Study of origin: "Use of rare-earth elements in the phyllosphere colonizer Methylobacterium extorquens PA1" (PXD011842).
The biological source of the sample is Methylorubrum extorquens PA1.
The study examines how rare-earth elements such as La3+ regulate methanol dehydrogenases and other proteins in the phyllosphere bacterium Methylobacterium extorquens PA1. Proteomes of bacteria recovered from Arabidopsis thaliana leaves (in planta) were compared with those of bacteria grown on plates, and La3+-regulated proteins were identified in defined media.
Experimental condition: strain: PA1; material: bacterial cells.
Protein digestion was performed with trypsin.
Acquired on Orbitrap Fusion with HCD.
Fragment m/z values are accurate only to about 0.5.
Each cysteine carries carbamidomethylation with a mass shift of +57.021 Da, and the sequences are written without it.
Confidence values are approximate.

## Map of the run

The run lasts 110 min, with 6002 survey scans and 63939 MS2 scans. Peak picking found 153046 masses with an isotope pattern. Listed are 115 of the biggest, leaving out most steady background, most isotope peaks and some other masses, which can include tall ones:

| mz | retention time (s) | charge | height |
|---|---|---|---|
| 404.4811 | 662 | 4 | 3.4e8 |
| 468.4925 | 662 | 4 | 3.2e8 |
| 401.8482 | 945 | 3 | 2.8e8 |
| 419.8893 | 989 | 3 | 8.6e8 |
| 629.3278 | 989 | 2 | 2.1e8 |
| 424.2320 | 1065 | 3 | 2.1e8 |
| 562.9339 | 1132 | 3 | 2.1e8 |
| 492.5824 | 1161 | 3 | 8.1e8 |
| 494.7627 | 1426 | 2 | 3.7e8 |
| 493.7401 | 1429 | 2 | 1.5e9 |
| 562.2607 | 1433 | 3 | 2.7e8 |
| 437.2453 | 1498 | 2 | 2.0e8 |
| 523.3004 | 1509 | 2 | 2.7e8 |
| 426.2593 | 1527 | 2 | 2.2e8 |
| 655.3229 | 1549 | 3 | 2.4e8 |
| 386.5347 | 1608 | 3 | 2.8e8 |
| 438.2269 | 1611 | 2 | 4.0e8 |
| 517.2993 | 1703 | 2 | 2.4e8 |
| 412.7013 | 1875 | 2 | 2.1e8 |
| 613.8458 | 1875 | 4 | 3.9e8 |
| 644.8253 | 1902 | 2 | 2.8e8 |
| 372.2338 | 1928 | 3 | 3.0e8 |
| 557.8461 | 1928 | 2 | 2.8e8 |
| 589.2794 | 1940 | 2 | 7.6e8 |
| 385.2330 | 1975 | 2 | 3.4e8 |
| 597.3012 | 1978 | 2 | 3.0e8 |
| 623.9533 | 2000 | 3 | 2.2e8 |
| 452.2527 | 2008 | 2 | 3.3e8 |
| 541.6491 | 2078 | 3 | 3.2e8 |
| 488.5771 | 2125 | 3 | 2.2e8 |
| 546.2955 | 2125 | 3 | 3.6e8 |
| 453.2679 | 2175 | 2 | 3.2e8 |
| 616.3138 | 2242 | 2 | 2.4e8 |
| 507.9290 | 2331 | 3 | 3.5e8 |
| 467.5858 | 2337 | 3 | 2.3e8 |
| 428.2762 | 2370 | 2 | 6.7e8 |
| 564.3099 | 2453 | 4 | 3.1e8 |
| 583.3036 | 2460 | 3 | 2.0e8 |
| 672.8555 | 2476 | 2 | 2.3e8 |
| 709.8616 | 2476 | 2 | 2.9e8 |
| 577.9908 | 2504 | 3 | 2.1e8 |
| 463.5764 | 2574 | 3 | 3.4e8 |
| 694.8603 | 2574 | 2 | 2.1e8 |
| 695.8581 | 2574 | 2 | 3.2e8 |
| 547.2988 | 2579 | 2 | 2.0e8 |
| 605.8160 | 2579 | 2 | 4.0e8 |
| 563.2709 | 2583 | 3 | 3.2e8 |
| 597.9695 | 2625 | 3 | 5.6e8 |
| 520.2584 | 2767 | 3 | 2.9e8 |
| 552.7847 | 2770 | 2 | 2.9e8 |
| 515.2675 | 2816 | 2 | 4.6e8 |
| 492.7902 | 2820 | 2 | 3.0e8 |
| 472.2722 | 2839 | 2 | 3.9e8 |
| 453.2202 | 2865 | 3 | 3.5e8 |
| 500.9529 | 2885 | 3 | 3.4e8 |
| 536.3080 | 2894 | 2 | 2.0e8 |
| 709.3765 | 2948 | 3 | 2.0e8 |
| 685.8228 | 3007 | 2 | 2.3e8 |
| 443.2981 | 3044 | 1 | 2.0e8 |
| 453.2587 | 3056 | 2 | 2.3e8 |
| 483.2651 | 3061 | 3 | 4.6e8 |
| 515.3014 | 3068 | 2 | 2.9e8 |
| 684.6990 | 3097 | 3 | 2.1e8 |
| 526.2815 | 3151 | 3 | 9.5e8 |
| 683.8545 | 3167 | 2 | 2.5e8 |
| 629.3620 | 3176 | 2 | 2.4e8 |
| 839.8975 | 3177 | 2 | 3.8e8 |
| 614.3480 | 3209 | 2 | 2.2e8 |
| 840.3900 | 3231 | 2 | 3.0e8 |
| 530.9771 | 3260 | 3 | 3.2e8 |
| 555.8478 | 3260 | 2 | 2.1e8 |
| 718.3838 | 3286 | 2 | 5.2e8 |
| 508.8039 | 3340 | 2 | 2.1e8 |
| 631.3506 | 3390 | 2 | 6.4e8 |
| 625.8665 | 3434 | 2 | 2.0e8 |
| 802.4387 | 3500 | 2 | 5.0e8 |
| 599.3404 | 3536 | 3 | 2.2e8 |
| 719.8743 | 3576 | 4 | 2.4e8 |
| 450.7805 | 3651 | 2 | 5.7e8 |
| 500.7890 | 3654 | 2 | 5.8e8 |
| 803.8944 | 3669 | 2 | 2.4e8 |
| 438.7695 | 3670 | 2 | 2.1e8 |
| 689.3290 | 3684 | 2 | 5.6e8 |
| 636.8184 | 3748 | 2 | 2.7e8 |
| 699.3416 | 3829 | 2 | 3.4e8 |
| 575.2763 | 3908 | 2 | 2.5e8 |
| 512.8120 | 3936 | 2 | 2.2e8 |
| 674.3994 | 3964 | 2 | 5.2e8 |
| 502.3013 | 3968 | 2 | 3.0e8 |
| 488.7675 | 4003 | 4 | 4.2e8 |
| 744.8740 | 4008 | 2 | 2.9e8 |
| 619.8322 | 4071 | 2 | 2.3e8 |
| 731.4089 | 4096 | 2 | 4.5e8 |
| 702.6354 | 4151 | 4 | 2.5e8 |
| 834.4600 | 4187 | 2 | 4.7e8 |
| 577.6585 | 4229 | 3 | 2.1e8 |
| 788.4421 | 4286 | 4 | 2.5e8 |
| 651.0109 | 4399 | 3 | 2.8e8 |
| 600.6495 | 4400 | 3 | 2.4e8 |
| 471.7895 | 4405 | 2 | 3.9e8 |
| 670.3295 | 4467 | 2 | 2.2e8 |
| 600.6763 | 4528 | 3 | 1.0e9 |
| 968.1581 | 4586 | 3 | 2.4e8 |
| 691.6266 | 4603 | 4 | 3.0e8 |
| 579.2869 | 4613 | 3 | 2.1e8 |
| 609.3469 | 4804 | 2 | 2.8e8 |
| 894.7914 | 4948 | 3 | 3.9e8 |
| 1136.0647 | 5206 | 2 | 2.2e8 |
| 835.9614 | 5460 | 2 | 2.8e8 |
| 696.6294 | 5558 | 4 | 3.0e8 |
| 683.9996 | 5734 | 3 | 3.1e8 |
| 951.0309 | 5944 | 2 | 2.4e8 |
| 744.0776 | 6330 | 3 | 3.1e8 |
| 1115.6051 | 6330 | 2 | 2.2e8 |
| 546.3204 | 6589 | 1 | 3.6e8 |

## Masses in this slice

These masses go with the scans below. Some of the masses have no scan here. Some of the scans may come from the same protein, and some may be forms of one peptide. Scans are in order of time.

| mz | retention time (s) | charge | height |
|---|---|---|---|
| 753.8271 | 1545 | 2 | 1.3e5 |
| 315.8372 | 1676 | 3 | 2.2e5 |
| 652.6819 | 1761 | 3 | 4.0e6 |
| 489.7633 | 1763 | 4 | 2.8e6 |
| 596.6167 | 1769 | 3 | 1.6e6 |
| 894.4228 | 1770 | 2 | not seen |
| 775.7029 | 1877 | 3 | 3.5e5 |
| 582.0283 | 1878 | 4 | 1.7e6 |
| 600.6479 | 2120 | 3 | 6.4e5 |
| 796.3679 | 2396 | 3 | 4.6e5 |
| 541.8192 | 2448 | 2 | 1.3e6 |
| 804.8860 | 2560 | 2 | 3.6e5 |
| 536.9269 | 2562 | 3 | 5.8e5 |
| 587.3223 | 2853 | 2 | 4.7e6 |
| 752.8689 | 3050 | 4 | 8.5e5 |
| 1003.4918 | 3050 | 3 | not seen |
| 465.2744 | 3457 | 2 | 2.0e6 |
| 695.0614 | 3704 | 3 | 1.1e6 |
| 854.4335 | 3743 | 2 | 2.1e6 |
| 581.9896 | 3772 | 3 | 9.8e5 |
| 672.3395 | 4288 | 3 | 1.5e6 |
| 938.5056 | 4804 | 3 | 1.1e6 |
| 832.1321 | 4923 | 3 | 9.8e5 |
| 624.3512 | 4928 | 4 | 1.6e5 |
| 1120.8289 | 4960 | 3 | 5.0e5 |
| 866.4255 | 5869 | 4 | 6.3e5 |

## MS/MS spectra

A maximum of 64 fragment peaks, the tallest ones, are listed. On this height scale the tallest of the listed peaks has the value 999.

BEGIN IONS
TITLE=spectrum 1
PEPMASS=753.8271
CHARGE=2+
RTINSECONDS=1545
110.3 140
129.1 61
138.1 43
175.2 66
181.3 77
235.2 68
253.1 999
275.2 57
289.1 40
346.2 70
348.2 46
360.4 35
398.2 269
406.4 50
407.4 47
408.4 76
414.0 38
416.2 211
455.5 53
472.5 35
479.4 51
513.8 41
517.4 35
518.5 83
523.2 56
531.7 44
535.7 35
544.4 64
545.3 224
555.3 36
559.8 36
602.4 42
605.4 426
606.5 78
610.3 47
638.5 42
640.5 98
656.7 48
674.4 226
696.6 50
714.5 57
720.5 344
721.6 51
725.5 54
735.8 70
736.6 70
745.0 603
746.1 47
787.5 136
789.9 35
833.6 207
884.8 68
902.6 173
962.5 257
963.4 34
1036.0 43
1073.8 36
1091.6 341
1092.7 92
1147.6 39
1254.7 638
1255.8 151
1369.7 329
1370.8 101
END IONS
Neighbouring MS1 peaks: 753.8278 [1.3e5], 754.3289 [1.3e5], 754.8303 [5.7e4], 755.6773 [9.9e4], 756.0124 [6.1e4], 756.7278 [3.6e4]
Best hit: HDYEEIDSSAANR (99%)
From: phosphoglucomutase (alpha-D-glucose-1,6-bisphosphate-dependent) (Mchl_3113, B7KS66, Methylorubrum extorquens)
Assigned peaks:
y_1	175.2
b_2-H2O	235.2
b_2	253.1
y_2	289.1
y_3	360.4
b_3-H2O	398.2
y_8-H2O²⁺	408.4
b_3	416.2
a_4	517.4
y_5	518.5
b_4	545.3
y_6	605.4
y_6+i	606.5
b_5	674.4
y_7	720.5
y_7+i	721.6
precursor-H2O²⁺	745.0
b_6	787.5
y_8	833.6
b_7	902.6
y_9	962.5
y_9+i	963.4
y_10-H2O	1073.8
y_10	1091.6
y_10+i	1092.7
b_10	1147.6
y_11	1254.7
y_11+i	1255.8
y_12	1369.7
y_12+i	1370.8

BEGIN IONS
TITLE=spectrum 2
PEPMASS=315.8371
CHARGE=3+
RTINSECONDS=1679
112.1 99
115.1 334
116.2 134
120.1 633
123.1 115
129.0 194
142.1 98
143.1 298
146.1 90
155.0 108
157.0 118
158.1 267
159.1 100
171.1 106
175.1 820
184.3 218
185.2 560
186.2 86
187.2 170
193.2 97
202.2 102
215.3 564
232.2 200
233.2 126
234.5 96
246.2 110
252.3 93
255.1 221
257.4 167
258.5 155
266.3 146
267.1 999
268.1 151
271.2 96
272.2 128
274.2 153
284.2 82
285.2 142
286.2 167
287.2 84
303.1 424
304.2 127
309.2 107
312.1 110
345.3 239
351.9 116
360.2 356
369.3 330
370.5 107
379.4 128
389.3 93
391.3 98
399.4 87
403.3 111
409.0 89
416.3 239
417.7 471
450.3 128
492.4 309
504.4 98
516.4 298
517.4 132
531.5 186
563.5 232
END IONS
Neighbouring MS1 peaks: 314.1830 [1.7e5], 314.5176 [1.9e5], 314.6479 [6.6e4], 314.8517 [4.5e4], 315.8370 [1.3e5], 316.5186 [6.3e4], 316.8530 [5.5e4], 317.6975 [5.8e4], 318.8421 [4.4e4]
Best hit: unidentified

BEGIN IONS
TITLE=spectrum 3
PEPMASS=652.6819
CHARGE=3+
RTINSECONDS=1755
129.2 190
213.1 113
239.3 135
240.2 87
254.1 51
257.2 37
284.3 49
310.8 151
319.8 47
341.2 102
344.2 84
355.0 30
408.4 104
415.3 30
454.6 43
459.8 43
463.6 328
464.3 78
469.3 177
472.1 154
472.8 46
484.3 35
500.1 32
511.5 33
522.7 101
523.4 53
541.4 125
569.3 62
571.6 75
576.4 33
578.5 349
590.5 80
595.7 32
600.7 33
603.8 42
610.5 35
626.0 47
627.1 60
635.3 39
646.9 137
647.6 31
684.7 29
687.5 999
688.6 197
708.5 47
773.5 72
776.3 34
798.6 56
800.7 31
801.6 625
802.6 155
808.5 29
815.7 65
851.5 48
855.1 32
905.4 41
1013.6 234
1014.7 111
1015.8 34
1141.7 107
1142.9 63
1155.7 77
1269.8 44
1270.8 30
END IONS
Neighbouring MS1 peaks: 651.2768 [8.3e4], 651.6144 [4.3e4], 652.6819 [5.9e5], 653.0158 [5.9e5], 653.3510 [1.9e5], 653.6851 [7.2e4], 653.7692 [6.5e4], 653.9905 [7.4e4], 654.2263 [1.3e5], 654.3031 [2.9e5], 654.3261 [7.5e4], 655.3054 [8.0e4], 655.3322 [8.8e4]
Best hit: RVPTSPYPDQKPGTSGLR (99%)
From: phosphoglucomutase (alpha-D-glucose-1,6-bisphosphate-dependent) (Mchl_3113, B7KS66, Methylorubrum extorquens)
Assigned peaks:
b_2-NH3	239.3
b_6-H2O²⁺	310.8
b_6²⁺	319.8
y_7²⁺	344.2
y_8²⁺	408.4
y_9-H2O²⁺	463.6
y_9²⁺	472.1
b_5-H2O	523.4
b_5	541.4
b_10²⁺	571.6
y_11²⁺	578.5
y_6	590.5
a_6	610.5
precursor-H2O³⁺	646.9
y_7	687.5
y_7+i	688.6
y_13²⁺	708.5
a_7	773.5
y_8-NH3	798.6
b_7	801.6
b_9	1013.6
b_9+i	1014.7
b_10	1141.7
b_10+i	1142.9
y_11	1155.7
b_11	1269.8
b_11+i	1270.8

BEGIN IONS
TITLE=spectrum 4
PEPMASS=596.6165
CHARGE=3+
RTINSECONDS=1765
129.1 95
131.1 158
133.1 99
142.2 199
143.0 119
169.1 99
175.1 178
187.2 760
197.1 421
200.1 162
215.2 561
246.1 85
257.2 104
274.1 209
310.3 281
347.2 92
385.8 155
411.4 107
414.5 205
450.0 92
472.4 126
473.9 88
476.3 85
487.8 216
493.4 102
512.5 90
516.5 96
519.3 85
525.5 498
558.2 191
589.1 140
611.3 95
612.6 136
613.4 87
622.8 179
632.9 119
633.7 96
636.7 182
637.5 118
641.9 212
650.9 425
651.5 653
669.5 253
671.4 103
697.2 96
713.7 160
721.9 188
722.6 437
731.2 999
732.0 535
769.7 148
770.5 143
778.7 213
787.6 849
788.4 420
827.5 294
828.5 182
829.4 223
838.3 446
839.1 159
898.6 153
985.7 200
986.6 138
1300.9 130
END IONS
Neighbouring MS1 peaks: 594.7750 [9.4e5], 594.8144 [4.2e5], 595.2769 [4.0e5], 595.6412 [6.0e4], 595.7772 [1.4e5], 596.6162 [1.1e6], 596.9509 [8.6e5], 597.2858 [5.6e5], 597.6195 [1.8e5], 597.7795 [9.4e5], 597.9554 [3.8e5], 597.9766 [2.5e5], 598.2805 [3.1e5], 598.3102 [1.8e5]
Best hit: ITLCGEESAGTGSNHVR (99%)
From: phosphoglucomutase (alpha-D-glucose-1,6-bisphosphate-dependent) (Mchl_3113, B7KS66, Methylorubrum extorquens)
Assigned peaks:
y_1	175.1
a_2	187.2
b_2-H2O	197.1
b_2	215.2
y_2-NH3	257.2
y_2	274.1
b_3-H2O	310.3
y_7²⁺	385.8
y_3	411.4
y_8²⁺	414.5
y_9²⁺	450.0
b_9-H2O²⁺	472.4
y_14³⁺	487.8
y_10²⁺	493.4
y_4 or y_15³⁺	525.5
y_11²⁺	558.2
b_12²⁺	589.1
y_5	612.6
y_13²⁺	650.9
y_6	669.5
y_14²⁺	731.2
y_15²⁺	787.6
y_8	827.5
y_8+i	828.5
y_16²⁺	838.3
y_9	898.6
y_10	985.7
y_10+i	986.6

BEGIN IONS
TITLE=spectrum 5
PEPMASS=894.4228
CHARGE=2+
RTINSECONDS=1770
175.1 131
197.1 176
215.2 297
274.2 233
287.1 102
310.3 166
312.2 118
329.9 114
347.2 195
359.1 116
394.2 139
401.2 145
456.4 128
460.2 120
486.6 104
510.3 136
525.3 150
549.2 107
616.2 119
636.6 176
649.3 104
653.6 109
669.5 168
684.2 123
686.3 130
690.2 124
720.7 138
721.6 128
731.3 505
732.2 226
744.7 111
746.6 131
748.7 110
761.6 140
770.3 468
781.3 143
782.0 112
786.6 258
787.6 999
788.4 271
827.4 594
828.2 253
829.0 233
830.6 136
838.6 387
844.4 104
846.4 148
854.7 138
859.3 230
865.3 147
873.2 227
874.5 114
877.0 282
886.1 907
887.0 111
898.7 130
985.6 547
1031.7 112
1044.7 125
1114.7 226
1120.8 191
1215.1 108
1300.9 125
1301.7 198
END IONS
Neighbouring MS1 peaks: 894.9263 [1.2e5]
Same neutral mass as scan 4, at another charge and at about the same time. Recurring here: that scan's y_1, y_2, y_6, y_8, y_9, y_10, y_14²⁺ and y_15²⁺.
Best hit: ITLCGEESAGTGSNHVR (99%)
From: phosphoglucomutase (alpha-D-glucose-1,6-bisphosphate-dependent) (Mchl_3113, B7KS66, Methylorubrum extorquens)
Assigned peaks:
y_1	175.1
b_2-H2O	197.1
b_2	215.2
y_2	274.2
b_3-H2O	310.3
y_3-NH3	394.2
a_4	460.2
y_4	525.3
y_6	669.5
y_14²⁺	731.3
y_7	770.3
y_15²⁺	787.6
y_8	827.4
y_9	898.7
y_10	985.6
y_11	1114.7
y_13	1300.9

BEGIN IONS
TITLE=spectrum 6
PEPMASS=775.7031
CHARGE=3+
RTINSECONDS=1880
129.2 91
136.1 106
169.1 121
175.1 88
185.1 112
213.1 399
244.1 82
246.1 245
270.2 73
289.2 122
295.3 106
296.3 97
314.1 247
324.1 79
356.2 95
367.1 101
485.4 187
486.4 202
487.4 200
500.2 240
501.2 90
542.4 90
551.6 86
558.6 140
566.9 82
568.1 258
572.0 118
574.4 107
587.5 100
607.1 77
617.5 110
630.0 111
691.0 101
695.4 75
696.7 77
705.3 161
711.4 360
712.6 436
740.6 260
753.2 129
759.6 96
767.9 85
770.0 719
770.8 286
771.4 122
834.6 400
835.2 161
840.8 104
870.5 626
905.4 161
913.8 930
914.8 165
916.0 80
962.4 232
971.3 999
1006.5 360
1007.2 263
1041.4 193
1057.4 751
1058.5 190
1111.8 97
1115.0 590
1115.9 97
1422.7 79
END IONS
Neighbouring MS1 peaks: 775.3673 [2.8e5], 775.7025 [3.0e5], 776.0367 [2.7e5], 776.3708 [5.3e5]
Best hit: PDTADSASTVMDRPVAHQAEAR (99%)
From: Glucans biosynthesis glucosyltransferase H (TK0001_1867, A0A2N9AMA7, Methylorubrum extorquens)
Assigned peaks:
y_1	175.1
a_2	185.1
b_2	213.1
y_2	246.1
b_3	314.1
y_6²⁺	356.2
b_4-H2O	367.1
b_5	500.2
b_5+i	501.2
y_10²⁺	568.1
b_12-H2O²⁺	587.5
y_12²⁺	691.0
y_20³⁺	705.3
y_6	711.4
y_13²⁺	740.6
precursor-H2O³⁺	770.0
y_15²⁺	834.6
y_17²⁺	913.8
y_18²⁺	971.3
y_19²⁺	1006.5
y_20²⁺	1057.4
y_21²⁺	1115.0

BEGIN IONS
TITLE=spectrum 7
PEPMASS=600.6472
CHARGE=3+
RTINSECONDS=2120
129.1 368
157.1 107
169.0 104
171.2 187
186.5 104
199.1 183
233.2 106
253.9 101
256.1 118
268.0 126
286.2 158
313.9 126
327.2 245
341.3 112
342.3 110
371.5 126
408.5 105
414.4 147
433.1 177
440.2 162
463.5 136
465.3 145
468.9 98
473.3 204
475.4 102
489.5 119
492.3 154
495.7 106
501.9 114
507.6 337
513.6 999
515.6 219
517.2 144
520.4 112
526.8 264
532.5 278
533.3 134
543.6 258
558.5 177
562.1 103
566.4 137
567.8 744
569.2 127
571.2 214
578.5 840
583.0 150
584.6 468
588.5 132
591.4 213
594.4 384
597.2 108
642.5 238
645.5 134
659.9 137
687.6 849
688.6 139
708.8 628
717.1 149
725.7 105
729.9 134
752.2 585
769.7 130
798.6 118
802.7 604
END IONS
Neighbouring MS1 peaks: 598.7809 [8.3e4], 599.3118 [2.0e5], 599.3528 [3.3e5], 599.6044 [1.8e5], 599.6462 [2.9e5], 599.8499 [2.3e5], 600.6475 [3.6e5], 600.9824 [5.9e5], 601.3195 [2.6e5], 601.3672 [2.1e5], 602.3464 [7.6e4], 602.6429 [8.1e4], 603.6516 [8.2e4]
Against scan 3, this peptide measures about 156.10 Da lighter. Recurring here: scan 3's y_7, y_8²⁺, y_11²⁺ and y_13²⁺. Moved by the same mass: scan 3's b_7 to 645.5 (b_6 here).
Best hit: VPTSPYPDQKPGTSGLR (99%)
From: phosphoglucomutase (alpha-D-glucose-1,6-bisphosphate-dependent) (Mchl_3113, B7KS66, Methylorubrum extorquens)
Assigned peaks:
a_2	169.0
y_3-H2O	327.2
y_8²⁺	408.5
y_16³⁺	567.8
y_11²⁺	578.5
b_6	645.5
y_12²⁺	659.9
y_7	687.6
y_7+i	688.6
y_13²⁺	708.8
y_14²⁺	752.2
y_15²⁺	802.7

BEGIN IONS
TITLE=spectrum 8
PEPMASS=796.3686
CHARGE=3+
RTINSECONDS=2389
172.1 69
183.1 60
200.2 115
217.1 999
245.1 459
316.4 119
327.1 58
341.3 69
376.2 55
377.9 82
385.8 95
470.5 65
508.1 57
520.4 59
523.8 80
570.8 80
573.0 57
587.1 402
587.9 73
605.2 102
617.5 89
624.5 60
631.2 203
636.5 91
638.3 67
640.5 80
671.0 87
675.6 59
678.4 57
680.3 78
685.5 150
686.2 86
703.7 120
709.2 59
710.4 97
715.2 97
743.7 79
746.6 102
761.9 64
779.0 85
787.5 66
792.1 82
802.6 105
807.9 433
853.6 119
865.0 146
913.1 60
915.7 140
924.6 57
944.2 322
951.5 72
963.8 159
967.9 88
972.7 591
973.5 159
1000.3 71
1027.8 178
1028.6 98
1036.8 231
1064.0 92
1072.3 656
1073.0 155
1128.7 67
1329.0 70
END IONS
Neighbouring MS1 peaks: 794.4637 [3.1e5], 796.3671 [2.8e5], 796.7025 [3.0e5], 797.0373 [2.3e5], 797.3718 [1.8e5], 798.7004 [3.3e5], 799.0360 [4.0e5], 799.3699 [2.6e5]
Best hit: MIAQGGTDGESAETGPDLDRGPGR (99%)
From: YlxR domain-containing protein (TK0001_3102, A0A2N9AQR4, Methylorubrum extorquens)
Assigned peaks:
a_2	217.1
b_2	245.1
b_3	316.4
y_7²⁺	385.8
y_10²⁺	520.4
y_11²⁺	570.8
b_13²⁺	624.5
y_13²⁺	671.0
b_15²⁺	703.7
y_22³⁺	715.2
y_15²⁺	779.0
y_17²⁺	865.0
y_18²⁺	915.7
y_19²⁺	944.2
y_20²⁺	972.7
y_21²⁺	1036.8
y_22²⁺	1072.3
y_23²⁺	1128.7

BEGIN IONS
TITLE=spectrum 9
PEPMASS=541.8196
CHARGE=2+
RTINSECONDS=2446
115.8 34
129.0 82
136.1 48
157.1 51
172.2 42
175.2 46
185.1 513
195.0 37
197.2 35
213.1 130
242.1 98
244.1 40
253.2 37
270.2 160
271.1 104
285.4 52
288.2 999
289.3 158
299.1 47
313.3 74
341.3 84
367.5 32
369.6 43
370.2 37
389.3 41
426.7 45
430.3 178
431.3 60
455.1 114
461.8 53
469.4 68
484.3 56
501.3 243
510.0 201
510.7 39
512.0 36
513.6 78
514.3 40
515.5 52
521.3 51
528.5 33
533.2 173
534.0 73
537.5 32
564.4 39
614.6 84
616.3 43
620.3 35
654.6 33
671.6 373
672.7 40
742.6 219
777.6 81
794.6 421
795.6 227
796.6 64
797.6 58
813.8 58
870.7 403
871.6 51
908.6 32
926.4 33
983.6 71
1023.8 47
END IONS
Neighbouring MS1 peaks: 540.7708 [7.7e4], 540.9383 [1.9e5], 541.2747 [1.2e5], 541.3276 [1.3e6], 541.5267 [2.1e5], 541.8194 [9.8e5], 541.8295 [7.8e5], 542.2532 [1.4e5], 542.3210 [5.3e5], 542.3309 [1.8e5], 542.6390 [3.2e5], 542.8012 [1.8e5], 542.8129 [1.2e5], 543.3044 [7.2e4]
Best hit: VIGAAGLAPASR (99%)
From: Glucans biosynthesis glucosyltransferase H (TK0001_1867, A0A2N9AMA7, Methylorubrum extorquens)
Assigned peaks:
y_1	175.2
a_2	185.1
b_2	213.1
a_3	242.1
y_2-H2O	244.1
b_3	270.2
a_4	313.3
b_4	341.3
y_4	430.3
y_4+i	431.3
b_6	469.4
y_5-NH3	484.3
y_5	501.3
precursor-H2O²⁺	533.2
b_7-H2O	564.4
y_6	614.6
y_7	671.6
y_7+i	672.7
y_8	742.6
y_10	870.7
y_10+i	871.6
b_11	908.6
y_11	983.6

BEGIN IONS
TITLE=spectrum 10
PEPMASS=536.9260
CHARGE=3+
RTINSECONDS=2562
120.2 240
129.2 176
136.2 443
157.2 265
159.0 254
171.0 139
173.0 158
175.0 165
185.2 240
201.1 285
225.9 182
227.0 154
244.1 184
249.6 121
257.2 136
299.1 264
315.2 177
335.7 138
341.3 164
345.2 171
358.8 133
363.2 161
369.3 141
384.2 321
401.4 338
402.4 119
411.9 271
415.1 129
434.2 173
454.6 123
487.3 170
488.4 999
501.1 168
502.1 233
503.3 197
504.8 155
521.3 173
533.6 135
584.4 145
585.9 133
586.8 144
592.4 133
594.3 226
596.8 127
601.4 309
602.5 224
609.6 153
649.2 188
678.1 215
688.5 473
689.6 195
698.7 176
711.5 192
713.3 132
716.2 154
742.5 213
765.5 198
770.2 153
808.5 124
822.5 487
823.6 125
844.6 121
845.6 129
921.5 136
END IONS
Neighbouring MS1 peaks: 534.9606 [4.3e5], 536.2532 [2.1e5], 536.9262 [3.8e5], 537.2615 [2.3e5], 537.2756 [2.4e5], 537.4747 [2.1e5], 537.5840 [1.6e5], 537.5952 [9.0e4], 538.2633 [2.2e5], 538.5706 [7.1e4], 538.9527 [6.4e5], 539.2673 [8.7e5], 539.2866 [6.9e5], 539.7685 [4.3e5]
Best hit: HYAETYGVSLSPER (99%)
From: 8-amino-7-oxononanoate synthase (KEC54_20620, A0AAX3WBD7, Methylorubrum extorquens)
Assigned peaks:
immonium Y	136.2
y_3	401.4
y_3+i	402.4
b_7²⁺	411.9
y_4	488.4
b_5-H2O or y_5-NH3	584.4
y_5	601.4
y_6	688.5
y_6+i	689.6
b_6	765.5
b_7	822.5
b_7+i	823.6
y_8	844.6
b_8	921.5

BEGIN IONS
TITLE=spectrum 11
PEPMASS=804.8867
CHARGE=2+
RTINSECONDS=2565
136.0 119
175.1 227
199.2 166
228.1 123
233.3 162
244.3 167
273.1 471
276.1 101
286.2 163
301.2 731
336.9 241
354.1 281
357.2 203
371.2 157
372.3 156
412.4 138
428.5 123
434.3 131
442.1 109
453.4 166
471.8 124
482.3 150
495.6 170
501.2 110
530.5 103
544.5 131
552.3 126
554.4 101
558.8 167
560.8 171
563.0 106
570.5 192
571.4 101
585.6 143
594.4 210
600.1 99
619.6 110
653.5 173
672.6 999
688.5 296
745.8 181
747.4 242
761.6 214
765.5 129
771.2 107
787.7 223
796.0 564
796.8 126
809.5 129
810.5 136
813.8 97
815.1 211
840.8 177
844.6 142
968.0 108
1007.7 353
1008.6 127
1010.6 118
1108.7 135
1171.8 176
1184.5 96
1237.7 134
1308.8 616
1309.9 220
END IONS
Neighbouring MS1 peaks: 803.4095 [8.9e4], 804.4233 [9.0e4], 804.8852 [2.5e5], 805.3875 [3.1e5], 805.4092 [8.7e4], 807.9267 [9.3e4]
The same neutral mass as scan 10, in a different charge state and at about the same time. Shared peaks include scan 10's b_6, y_6 and y_8.
Best hit: HYAETYGVSLSPER (99%)
From: 8-amino-7-oxononanoate synthase (KEC54_20620, A0AAX3WBD7, Methylorubrum extorquens)
Assigned peaks:
immonium Y	136.0
y_1	175.1
a_2	273.1
y_2-H2O	286.2
b_2	301.2
b_3-H2O	354.1
b_4	501.2
y_11²⁺	619.6
y_6	688.5
b_6-H2O	747.4
b_6	765.5
y_7	787.7
precursor-H2O²⁺	796.0
y_8	844.6
y_9	1007.7
y_10	1108.7
y_11	1237.7
y_12	1308.8
y_12+i	1309.9

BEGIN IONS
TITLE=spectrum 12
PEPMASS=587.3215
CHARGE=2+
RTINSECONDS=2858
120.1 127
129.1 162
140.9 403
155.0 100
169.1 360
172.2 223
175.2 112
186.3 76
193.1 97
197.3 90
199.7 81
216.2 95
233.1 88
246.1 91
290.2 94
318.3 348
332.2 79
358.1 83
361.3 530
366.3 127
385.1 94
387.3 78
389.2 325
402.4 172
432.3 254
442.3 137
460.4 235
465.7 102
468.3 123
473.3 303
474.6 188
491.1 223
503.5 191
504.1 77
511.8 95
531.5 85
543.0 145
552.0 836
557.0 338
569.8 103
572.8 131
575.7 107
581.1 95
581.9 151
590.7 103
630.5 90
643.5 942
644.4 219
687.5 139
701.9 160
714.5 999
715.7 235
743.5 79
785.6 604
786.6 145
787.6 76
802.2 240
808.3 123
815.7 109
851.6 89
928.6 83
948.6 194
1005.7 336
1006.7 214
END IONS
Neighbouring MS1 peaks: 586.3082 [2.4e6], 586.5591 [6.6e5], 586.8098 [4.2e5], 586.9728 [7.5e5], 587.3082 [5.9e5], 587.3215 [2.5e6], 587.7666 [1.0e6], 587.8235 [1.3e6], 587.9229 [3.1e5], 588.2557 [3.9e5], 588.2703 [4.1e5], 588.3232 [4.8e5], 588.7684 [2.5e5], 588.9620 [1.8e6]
Best hit: APGYAAGLAGVAR (99%)
From: phosphoglucomutase (alpha-D-glucose-1,6-bisphosphate-dependent) (Mchl_3113, B7KS66, Methylorubrum extorquens)
Assigned peaks:
b_2	169.1
y_1	175.2
y_2	246.1
y_8²⁺	358.1
a_4	361.3
b_4	389.2
y_4	402.4
a_5	432.3
b_5-H2O	442.3
b_5	460.4
y_5	473.3
b_6	531.5
y_12²⁺	552.0
y_7	643.5
y_7+i	644.4
y_8	714.5
y_8+i	715.7
y_9	785.6
y_9+i	786.6
b_11	928.6
y_10	948.6
y_11	1005.7
y_11+i	1006.7

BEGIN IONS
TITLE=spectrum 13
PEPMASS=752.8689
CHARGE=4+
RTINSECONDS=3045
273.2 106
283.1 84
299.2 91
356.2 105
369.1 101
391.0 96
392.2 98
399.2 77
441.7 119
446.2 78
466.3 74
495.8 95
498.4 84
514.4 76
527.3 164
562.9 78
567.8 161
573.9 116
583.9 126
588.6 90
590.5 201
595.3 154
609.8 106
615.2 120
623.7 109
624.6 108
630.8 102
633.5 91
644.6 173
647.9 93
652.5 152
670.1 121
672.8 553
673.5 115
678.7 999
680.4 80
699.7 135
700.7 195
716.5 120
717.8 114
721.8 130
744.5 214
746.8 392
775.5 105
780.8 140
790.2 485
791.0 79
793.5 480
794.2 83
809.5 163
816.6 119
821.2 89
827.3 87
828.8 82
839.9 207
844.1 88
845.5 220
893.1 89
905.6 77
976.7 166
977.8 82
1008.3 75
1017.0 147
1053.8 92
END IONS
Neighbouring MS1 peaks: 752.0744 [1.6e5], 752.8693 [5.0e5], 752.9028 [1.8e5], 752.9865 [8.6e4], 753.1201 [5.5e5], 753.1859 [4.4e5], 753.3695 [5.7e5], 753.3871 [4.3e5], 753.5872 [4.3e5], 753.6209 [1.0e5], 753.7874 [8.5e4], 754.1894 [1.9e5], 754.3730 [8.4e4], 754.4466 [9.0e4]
Best hit: AADKASAETMPGSNVSPEVLGAVQNQHSGR (90%)
From: Photosystem reaction center subunit H (BK022_23805, A0A1S1P0L6, Methylorubrum extorquens)
Assigned peaks:
y_20³⁺	678.7
y_6-H2O	680.4
b_8	744.5
y_14²⁺	746.8
y_15²⁺	790.2
y_7-NH3	809.5
b_9	845.5
y_20-H2O²⁺	1008.3
y_20²⁺	1017.0
y_10	1053.8

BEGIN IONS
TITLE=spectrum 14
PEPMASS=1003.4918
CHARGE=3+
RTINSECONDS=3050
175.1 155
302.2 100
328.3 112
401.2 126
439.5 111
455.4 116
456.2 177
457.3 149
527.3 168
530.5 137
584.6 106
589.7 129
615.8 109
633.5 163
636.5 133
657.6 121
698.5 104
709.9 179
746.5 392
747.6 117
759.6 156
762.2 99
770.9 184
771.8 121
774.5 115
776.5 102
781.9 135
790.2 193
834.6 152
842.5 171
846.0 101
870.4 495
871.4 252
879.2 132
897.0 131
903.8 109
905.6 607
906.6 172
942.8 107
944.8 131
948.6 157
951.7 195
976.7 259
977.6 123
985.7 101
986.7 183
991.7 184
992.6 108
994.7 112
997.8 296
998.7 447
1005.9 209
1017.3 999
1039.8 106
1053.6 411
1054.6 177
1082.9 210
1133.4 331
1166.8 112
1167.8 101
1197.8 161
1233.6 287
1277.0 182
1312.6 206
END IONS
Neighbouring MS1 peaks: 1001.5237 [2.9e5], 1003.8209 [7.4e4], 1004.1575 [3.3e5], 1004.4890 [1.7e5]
The same neutral mass as scan 13, in a different charge state and at about the same time. Shared peaks include that scan's y_10, y_14²⁺, y_15²⁺ and y_20²⁺.
Best hit: AADKASAETMPGSNVSPEVLGAVQNQHSGR (99%)
From: Photosystem reaction center subunit H (BK022_23805, A0A1S1P0L6, Methylorubrum extorquens)
Assigned peaks:
y_1	175.1
y_3-NH3	302.2
y_4	456.2
y_5	584.6
y_12²⁺	633.5
y_6	698.5
y_14²⁺	746.5
b_16²⁺	759.6
y_15²⁺	790.2
b_10	976.7
b_10+i	977.6
precursor-H2O³⁺	997.8
y_20²⁺	1017.3
y_10	1053.6
y_10+i	1054.6
y_21²⁺	1082.9
y_22²⁺	1133.4
y_11	1166.8
y_11+i	1167.8
y_23²⁺	1197.8
y_25²⁺ or b_26²⁺	1277.0
y_26²⁺	1312.6

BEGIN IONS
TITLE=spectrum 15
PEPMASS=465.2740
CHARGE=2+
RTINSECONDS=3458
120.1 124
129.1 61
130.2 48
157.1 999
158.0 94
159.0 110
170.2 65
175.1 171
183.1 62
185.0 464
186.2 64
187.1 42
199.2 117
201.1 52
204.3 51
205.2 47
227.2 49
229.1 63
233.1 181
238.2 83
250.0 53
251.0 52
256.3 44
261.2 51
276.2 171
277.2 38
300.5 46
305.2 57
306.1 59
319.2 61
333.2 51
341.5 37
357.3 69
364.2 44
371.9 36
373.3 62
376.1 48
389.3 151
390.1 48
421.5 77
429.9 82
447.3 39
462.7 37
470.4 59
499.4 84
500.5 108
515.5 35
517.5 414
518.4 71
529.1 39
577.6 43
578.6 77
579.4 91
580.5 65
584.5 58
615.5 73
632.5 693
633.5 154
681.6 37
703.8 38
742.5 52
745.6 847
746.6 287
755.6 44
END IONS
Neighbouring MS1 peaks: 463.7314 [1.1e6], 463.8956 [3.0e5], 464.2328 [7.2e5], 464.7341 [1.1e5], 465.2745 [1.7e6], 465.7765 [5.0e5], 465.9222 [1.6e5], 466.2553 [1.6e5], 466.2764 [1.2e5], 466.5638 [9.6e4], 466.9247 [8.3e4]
Best hit: ALLDQLTR (99%)
From: Glucans biosynthesis glucosyltransferase H (TK0001_1867, A0A2N9AMA7, Methylorubrum extorquens)
Assigned peaks:
a_2	157.1
y_1	175.1
b_2	185.0
y_2	276.2
y_3	389.3
y_3+i	390.1
y_7²⁺	429.9
y_4-H2O	499.4
y_4-NH3	500.5
y_4	517.5
y_4+i	518.4
y_5	632.5
y_5+i	633.5
y_6	745.6
y_6+i	746.6
b_7	755.6

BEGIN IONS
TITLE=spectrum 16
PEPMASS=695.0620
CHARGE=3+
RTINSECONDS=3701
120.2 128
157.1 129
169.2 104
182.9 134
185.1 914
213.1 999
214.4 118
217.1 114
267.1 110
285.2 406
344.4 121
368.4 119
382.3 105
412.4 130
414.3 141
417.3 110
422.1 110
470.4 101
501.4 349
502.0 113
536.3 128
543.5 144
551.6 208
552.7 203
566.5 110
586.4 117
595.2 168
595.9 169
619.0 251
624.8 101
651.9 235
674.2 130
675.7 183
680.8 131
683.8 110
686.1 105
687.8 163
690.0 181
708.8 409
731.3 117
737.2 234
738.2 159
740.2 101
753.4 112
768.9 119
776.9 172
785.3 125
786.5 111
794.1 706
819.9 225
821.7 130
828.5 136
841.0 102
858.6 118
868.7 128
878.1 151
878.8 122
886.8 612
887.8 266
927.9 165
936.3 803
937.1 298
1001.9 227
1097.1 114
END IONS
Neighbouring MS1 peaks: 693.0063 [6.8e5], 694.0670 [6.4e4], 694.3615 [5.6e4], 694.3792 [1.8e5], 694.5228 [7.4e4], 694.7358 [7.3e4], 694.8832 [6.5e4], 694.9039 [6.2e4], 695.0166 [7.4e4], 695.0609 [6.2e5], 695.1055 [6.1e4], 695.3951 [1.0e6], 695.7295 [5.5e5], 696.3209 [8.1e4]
Best hit: VLVGQNGLLSTPAASCVIRK (99%)
From: phosphoglucomutase (alpha-D-glucose-1,6-bisphosphate-dependent) (Mchl_3113, B7KS66, Methylorubrum extorquens)
Assigned peaks:
b_2	213.1
y_9²⁺	501.4
y_18³⁺	624.8
y_5	675.7
y_13²⁺	708.8
y_14²⁺	737.2
b_16²⁺ or y_15-H2O²⁺	785.3
y_15²⁺	794.1
y_17²⁺	886.8
y_18²⁺	936.3
y_9	1001.9

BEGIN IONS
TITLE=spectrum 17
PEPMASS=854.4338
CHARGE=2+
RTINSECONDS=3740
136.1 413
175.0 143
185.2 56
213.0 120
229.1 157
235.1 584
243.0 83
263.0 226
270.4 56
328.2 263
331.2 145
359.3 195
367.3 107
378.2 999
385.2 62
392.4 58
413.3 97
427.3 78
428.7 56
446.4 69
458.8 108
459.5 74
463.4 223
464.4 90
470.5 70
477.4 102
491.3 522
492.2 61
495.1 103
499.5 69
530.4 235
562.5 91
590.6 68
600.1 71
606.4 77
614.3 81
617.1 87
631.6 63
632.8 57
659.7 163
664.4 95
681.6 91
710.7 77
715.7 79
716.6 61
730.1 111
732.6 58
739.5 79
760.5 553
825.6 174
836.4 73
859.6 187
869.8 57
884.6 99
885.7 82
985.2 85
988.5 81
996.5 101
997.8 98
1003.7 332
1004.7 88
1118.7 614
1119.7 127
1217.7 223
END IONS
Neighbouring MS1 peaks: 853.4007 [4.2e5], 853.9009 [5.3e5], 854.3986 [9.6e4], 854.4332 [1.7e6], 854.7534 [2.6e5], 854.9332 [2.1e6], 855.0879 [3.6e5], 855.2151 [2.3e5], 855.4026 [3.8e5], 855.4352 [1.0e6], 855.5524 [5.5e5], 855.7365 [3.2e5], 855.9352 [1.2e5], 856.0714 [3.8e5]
Best hit: YVDLVDGSVTEAQGVR (99%)
From: phosphoglucomutase (alpha-D-glucose-1,6-bisphosphate-dependent) (Mchl_3113, B7KS66, Methylorubrum extorquens)
Assigned peaks:
y_1	175.0
a_2	235.1
b_2	263.0
y_3	331.2
b_3	378.2
y_4	459.5
a_4	463.4
b_4	491.3
b_4+i	492.2
y_5	530.4
a_5	562.5
b_5	590.6
y_7	760.5
y_8	859.6
y_10	1003.7
y_10+i	1004.7
y_11	1118.7
y_11+i	1119.7
y_12	1217.7

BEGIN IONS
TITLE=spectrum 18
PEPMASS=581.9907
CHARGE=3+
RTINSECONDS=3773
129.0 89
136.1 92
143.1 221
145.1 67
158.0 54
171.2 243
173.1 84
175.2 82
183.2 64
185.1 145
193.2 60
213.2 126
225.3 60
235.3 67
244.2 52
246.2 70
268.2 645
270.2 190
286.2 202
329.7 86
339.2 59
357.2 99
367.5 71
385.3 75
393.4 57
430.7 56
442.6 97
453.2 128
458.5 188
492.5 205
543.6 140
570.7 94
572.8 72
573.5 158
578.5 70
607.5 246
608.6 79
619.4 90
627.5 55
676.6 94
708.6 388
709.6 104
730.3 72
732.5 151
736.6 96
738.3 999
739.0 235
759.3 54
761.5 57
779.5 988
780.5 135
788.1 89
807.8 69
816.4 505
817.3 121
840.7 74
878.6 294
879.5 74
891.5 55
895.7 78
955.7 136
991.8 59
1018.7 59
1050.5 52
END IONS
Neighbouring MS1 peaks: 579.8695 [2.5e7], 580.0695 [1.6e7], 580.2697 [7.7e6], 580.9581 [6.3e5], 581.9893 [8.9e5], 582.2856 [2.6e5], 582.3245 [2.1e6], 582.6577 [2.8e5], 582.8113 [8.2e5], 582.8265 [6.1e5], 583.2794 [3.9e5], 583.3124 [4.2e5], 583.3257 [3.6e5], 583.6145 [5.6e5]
Best hit: IGVPRPGYPAYDGILR (99%)
From: 8-amino-7-oxononanoate synthase (KEC54_20620, A0AAX3WBD7, Methylorubrum extorquens)
Assigned peaks:
immonium Y	136.1
a_2	143.1
b_2	171.2
y_1	175.2
b_3	270.2
b_4	367.5
y_8²⁺	453.2
y_4	458.5
y_13³⁺	492.5
y_5	573.5
y_6	736.6
y_13²⁺	738.3
b_8	840.7

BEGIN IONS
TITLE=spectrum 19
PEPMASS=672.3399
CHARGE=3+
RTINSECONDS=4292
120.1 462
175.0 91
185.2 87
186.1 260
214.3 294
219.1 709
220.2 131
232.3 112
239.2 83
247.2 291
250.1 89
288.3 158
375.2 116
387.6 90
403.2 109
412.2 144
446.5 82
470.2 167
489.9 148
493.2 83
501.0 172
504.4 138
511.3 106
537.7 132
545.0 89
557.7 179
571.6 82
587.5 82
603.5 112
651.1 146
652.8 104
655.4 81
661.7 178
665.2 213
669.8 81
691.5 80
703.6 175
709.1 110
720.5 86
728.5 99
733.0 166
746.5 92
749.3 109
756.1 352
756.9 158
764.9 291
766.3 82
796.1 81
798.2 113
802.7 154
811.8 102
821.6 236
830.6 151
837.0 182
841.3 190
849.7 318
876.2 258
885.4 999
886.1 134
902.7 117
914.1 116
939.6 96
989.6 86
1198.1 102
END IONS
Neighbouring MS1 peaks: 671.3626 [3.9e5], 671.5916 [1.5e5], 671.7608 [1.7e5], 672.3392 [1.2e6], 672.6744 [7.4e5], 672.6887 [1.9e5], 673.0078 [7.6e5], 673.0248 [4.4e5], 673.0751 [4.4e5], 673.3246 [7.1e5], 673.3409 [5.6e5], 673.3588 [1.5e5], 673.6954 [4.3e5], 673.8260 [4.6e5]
Best hit: VFAGLQAMHEEVEATGLGR (99%)
From: Glucans biosynthesis glucosyltransferase H (TK0001_1867, A0A2N9AMA7, Methylorubrum extorquens)
Assigned peaks:
immonium F	120.1
y_2-H2O	214.3
a_2	219.1
y_2	232.3
b_2	247.2
y_12²⁺	665.2
y_13-H2O²⁺	691.5
y_7	703.6
y_14²⁺	764.9
y_8	802.7
y_16²⁺	849.7
y_17²⁺	885.4

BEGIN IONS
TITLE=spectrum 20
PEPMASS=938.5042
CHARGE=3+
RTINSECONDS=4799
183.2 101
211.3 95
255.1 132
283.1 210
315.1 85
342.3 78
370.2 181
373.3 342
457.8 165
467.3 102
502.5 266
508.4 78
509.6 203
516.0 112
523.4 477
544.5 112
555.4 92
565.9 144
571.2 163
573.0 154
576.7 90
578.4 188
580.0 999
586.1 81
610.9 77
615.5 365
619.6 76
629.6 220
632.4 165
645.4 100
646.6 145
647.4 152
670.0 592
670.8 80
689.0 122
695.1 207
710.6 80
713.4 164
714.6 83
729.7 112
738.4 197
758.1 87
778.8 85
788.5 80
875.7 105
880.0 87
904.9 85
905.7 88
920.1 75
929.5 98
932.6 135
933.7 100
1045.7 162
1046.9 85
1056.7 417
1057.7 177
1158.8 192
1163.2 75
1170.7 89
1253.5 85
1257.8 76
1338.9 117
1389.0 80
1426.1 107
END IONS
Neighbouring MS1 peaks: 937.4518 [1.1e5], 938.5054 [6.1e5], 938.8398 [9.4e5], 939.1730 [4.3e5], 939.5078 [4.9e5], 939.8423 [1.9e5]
Best hit: AVHAAQPLSGLLVMSPANPSGTVIEPTR (99%)
From: 8-amino-7-oxononanoate synthase (KEC54_20620, A0AAX3WBD7, Methylorubrum extorquens)
Assigned peaks:
y_3	373.3
y_4	502.5
b_11²⁺	523.4
b_6	578.4
b_12²⁺	580.0
y_11²⁺	586.1
y_5	615.5
b_13²⁺	629.6
y_13²⁺	670.0
b_14²⁺	695.1
y_14²⁺	713.4
b_15-H2O²⁺	729.7
b_15²⁺	738.4
b_8	788.5
b_9	875.7
b_10	932.6
b_10+i	933.7
b_11	1045.7
b_11+i	1046.9
y_10	1056.7
y_10+i	1057.7
b_12	1158.8
y_11	1170.7
b_13	1257.8
y_13	1338.9
b_14	1389.0

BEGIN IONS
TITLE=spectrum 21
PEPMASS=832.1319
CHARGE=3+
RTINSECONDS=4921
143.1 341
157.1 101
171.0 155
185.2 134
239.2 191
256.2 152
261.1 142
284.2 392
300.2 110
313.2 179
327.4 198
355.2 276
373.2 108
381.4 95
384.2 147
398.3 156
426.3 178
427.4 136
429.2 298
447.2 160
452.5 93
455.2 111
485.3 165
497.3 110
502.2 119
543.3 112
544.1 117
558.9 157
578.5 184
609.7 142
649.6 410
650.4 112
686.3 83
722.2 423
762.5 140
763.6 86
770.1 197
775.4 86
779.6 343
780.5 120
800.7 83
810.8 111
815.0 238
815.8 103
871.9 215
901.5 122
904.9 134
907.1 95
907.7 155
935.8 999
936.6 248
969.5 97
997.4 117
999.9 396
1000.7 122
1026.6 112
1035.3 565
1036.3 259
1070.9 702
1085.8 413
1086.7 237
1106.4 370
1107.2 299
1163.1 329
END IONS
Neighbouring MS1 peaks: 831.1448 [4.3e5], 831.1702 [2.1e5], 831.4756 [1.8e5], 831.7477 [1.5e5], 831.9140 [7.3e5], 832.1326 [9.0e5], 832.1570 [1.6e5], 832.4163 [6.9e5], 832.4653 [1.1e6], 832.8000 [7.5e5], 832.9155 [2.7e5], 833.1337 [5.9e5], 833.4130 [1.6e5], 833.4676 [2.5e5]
Best hit: AVIAAAQGALADGRIPYTEALGLPR (99%)
From: 8-amino-7-oxononanoate synthase (KEC54_20620, A0AAX3WBD7, Methylorubrum extorquens)
Assigned peaks:
a_2	143.1
y_1-H2O	157.1
b_2	171.0
a_3	256.2
b_3	284.2
b_4	355.2
a_5	398.3
b_5	426.3
b_6	497.3
y_10²⁺	558.9
y_13²⁺	722.2
y_14²⁺	779.6
y_15²⁺	815.0
y_16²⁺	871.9
y_17²⁺	907.1
y_18²⁺	935.8
y_19²⁺	999.9
y_20²⁺	1035.3
y_21²⁺	1070.9
y_22²⁺	1106.4
y_23²⁺	1163.1

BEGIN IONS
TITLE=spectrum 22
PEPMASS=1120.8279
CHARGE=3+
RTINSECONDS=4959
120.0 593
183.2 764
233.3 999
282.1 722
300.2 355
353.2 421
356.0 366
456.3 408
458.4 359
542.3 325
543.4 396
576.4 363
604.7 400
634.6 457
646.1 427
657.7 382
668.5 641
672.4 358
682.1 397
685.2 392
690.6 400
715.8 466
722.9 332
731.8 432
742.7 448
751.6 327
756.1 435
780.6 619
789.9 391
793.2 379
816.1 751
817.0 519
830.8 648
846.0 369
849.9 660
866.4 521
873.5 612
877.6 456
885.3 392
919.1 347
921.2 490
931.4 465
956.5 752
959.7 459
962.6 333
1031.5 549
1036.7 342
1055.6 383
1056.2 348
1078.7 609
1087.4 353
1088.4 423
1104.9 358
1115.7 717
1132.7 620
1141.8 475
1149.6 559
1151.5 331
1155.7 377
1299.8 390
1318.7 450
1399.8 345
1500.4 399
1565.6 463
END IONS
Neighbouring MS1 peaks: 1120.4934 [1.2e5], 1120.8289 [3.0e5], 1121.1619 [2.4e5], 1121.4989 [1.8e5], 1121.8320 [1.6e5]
Best hit: FRTFEGMASASEEDAPLAAGATAFDSHDDELT isolated at M+1 (80%) / none of these (20%)
From: YlxR domain-containing protein (TK0001_3102, A0A2N9AQR4, Methylorubrum extorquens), if the peptide is right
Assigned peaks:
y_2	233.3
y_8	931.4
b_21²⁺	1055.6
y_9	1078.7
y_21²⁺	1088.4
b_23²⁺	1141.8
y_10	1149.6

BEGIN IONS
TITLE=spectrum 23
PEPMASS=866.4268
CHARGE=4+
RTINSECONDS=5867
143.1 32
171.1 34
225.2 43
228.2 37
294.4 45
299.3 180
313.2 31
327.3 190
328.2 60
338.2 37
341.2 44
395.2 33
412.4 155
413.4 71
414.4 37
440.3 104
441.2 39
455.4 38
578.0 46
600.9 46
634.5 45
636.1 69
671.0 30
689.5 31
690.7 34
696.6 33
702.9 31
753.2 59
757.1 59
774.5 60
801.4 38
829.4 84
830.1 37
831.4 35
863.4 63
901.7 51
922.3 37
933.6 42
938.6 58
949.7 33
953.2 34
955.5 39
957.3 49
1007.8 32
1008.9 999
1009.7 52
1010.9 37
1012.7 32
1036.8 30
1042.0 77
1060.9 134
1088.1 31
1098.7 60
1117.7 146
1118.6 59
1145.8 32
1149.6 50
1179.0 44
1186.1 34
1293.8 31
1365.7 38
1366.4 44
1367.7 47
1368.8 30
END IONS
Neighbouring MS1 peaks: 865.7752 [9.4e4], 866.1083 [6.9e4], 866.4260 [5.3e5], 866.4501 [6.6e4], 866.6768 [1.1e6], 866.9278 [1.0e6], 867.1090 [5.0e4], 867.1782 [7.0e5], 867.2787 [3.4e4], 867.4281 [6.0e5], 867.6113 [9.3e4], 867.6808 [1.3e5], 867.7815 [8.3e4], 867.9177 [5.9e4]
Best hit: not identified

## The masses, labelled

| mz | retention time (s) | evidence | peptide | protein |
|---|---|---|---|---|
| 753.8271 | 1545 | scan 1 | HDYEEIDSSAANR | phosphoglucomutase (alpha-D-glucose-1,6-bisphosphate-dependent) (B7KS66) |
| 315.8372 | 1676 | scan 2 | unknown | - |
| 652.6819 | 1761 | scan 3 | RVPTSPYPDQKPGTSGLR | phosphoglucomutase (alpha-D-glucose-1,6-bisphosphate-dependent) (B7KS66) |
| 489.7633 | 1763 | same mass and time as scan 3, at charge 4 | RVPTSPYPDQKPGTSGLR | phosphoglucomutase (alpha-D-glucose-1,6-bisphosphate-dependent) (B7KS66) |
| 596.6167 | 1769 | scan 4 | ITLCGEESAGTGSNHVR | phosphoglucomutase (alpha-D-glucose-1,6-bisphosphate-dependent) (B7KS66) |
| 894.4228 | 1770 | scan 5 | ITLCGEESAGTGSNHVR | phosphoglucomutase (alpha-D-glucose-1,6-bisphosphate-dependent) (B7KS66) |
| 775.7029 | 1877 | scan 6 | PDTADSASTVMDRPVAHQAEAR | Glucans biosynthesis glucosyltransferase H (A0A2N9AMA7) |
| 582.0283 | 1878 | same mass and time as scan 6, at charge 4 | PDTADSASTVMDRPVAHQAEAR | Glucans biosynthesis glucosyltransferase H (A0A2N9AMA7) |
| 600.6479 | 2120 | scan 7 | VPTSPYPDQKPGTSGLR | phosphoglucomutase (alpha-D-glucose-1,6-bisphosphate-dependent) (B7KS66) |
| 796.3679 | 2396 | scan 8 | MIAQGGTDGESAETGPDLDRGPGR | YlxR domain-containing protein (A0A2N9AQR4) |
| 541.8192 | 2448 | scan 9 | VIGAAGLAPASR | Glucans biosynthesis glucosyltransferase H (A0A2N9AMA7) |
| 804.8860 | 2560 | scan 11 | HYAETYGVSLSPER | 8-amino-7-oxononanoate synthase (A0AAX3WBD7) |
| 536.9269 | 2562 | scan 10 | HYAETYGVSLSPER | 8-amino-7-oxononanoate synthase (A0AAX3WBD7) |
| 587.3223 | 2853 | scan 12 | APGYAAGLAGVAR | phosphoglucomutase (alpha-D-glucose-1,6-bisphosphate-dependent) (B7KS66) |
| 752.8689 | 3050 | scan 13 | AADKASAETMPGSNVSPEVLGAVQNQHSGR | Photosystem reaction center subunit H (A0A1S1P0L6) |
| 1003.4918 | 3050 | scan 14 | AADKASAETMPGSNVSPEVLGAVQNQHSGR | Photosystem reaction center subunit H (A0A1S1P0L6) |
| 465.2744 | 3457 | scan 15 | ALLDQLTR | Glucans biosynthesis glucosyltransferase H (A0A2N9AMA7) |
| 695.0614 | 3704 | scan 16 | VLVGQNGLLSTPAASCVIRK | phosphoglucomutase (alpha-D-glucose-1,6-bisphosphate-dependent) (B7KS66) |
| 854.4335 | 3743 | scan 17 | YVDLVDGSVTEAQGVR | phosphoglucomutase (alpha-D-glucose-1,6-bisphosphate-dependent) (B7KS66) |
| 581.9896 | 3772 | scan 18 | IGVPRPGYPAYDGILR | 8-amino-7-oxononanoate synthase (A0AAX3WBD7) |
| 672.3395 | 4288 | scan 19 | VFAGLQAMHEEVEATGLGR | Glucans biosynthesis glucosyltransferase H (A0A2N9AMA7) |
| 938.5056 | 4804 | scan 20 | AVHAAQPLSGLLVMSPANPSGTVIEPTR | 8-amino-7-oxononanoate synthase (A0AAX3WBD7) |
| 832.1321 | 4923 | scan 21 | AVIAAAQGALADGRIPYTEALGLPR | 8-amino-7-oxononanoate synthase (A0AAX3WBD7) |
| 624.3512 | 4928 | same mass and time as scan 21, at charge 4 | AVIAAAQGALADGRIPYTEALGLPR | 8-amino-7-oxononanoate synthase (A0AAX3WBD7) |
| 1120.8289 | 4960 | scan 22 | FRTFEGMASASEEDAPLAAGATAFDSHDDELT isolated at M+1 (uncertain) | YlxR domain-containing protein (A0A2N9AQR4), if the peptide is right |
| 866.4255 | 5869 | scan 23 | unknown | - |

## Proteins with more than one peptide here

- Scans 1, 3, 4, 5, 7, 12, 16 and 17: 7 peptides of phosphoglucomutase (alpha-D-glucose-1,6-bisphosphate-dependent) (Mchl_3113, B7KS66, Methylorubrum extorquens). These scans cover residues 5-22, 82-101, 308-320, 358-374, 415-427 and 457-472 of its 543 residues.
- Scans 6, 9, 15 and 19: 4 peptides of Glucans biosynthesis glucosyltransferase H (TK0001_1867, A0A2N9AMA7, Methylorubrum extorquens). These scans cover residues 2-23, 155-173, 397-408 and 713-720 of its 724 residues.
- Scans 10, 11, 18, 20 and 21: 4 peptides of 8-amino-7-oxononanoate synthase (KEC54_20620, A0AAX3WBD7, Methylorubrum extorquens). These scans cover residues 51-75, 83-96, 121-136 and 162-189 of its 387 residues.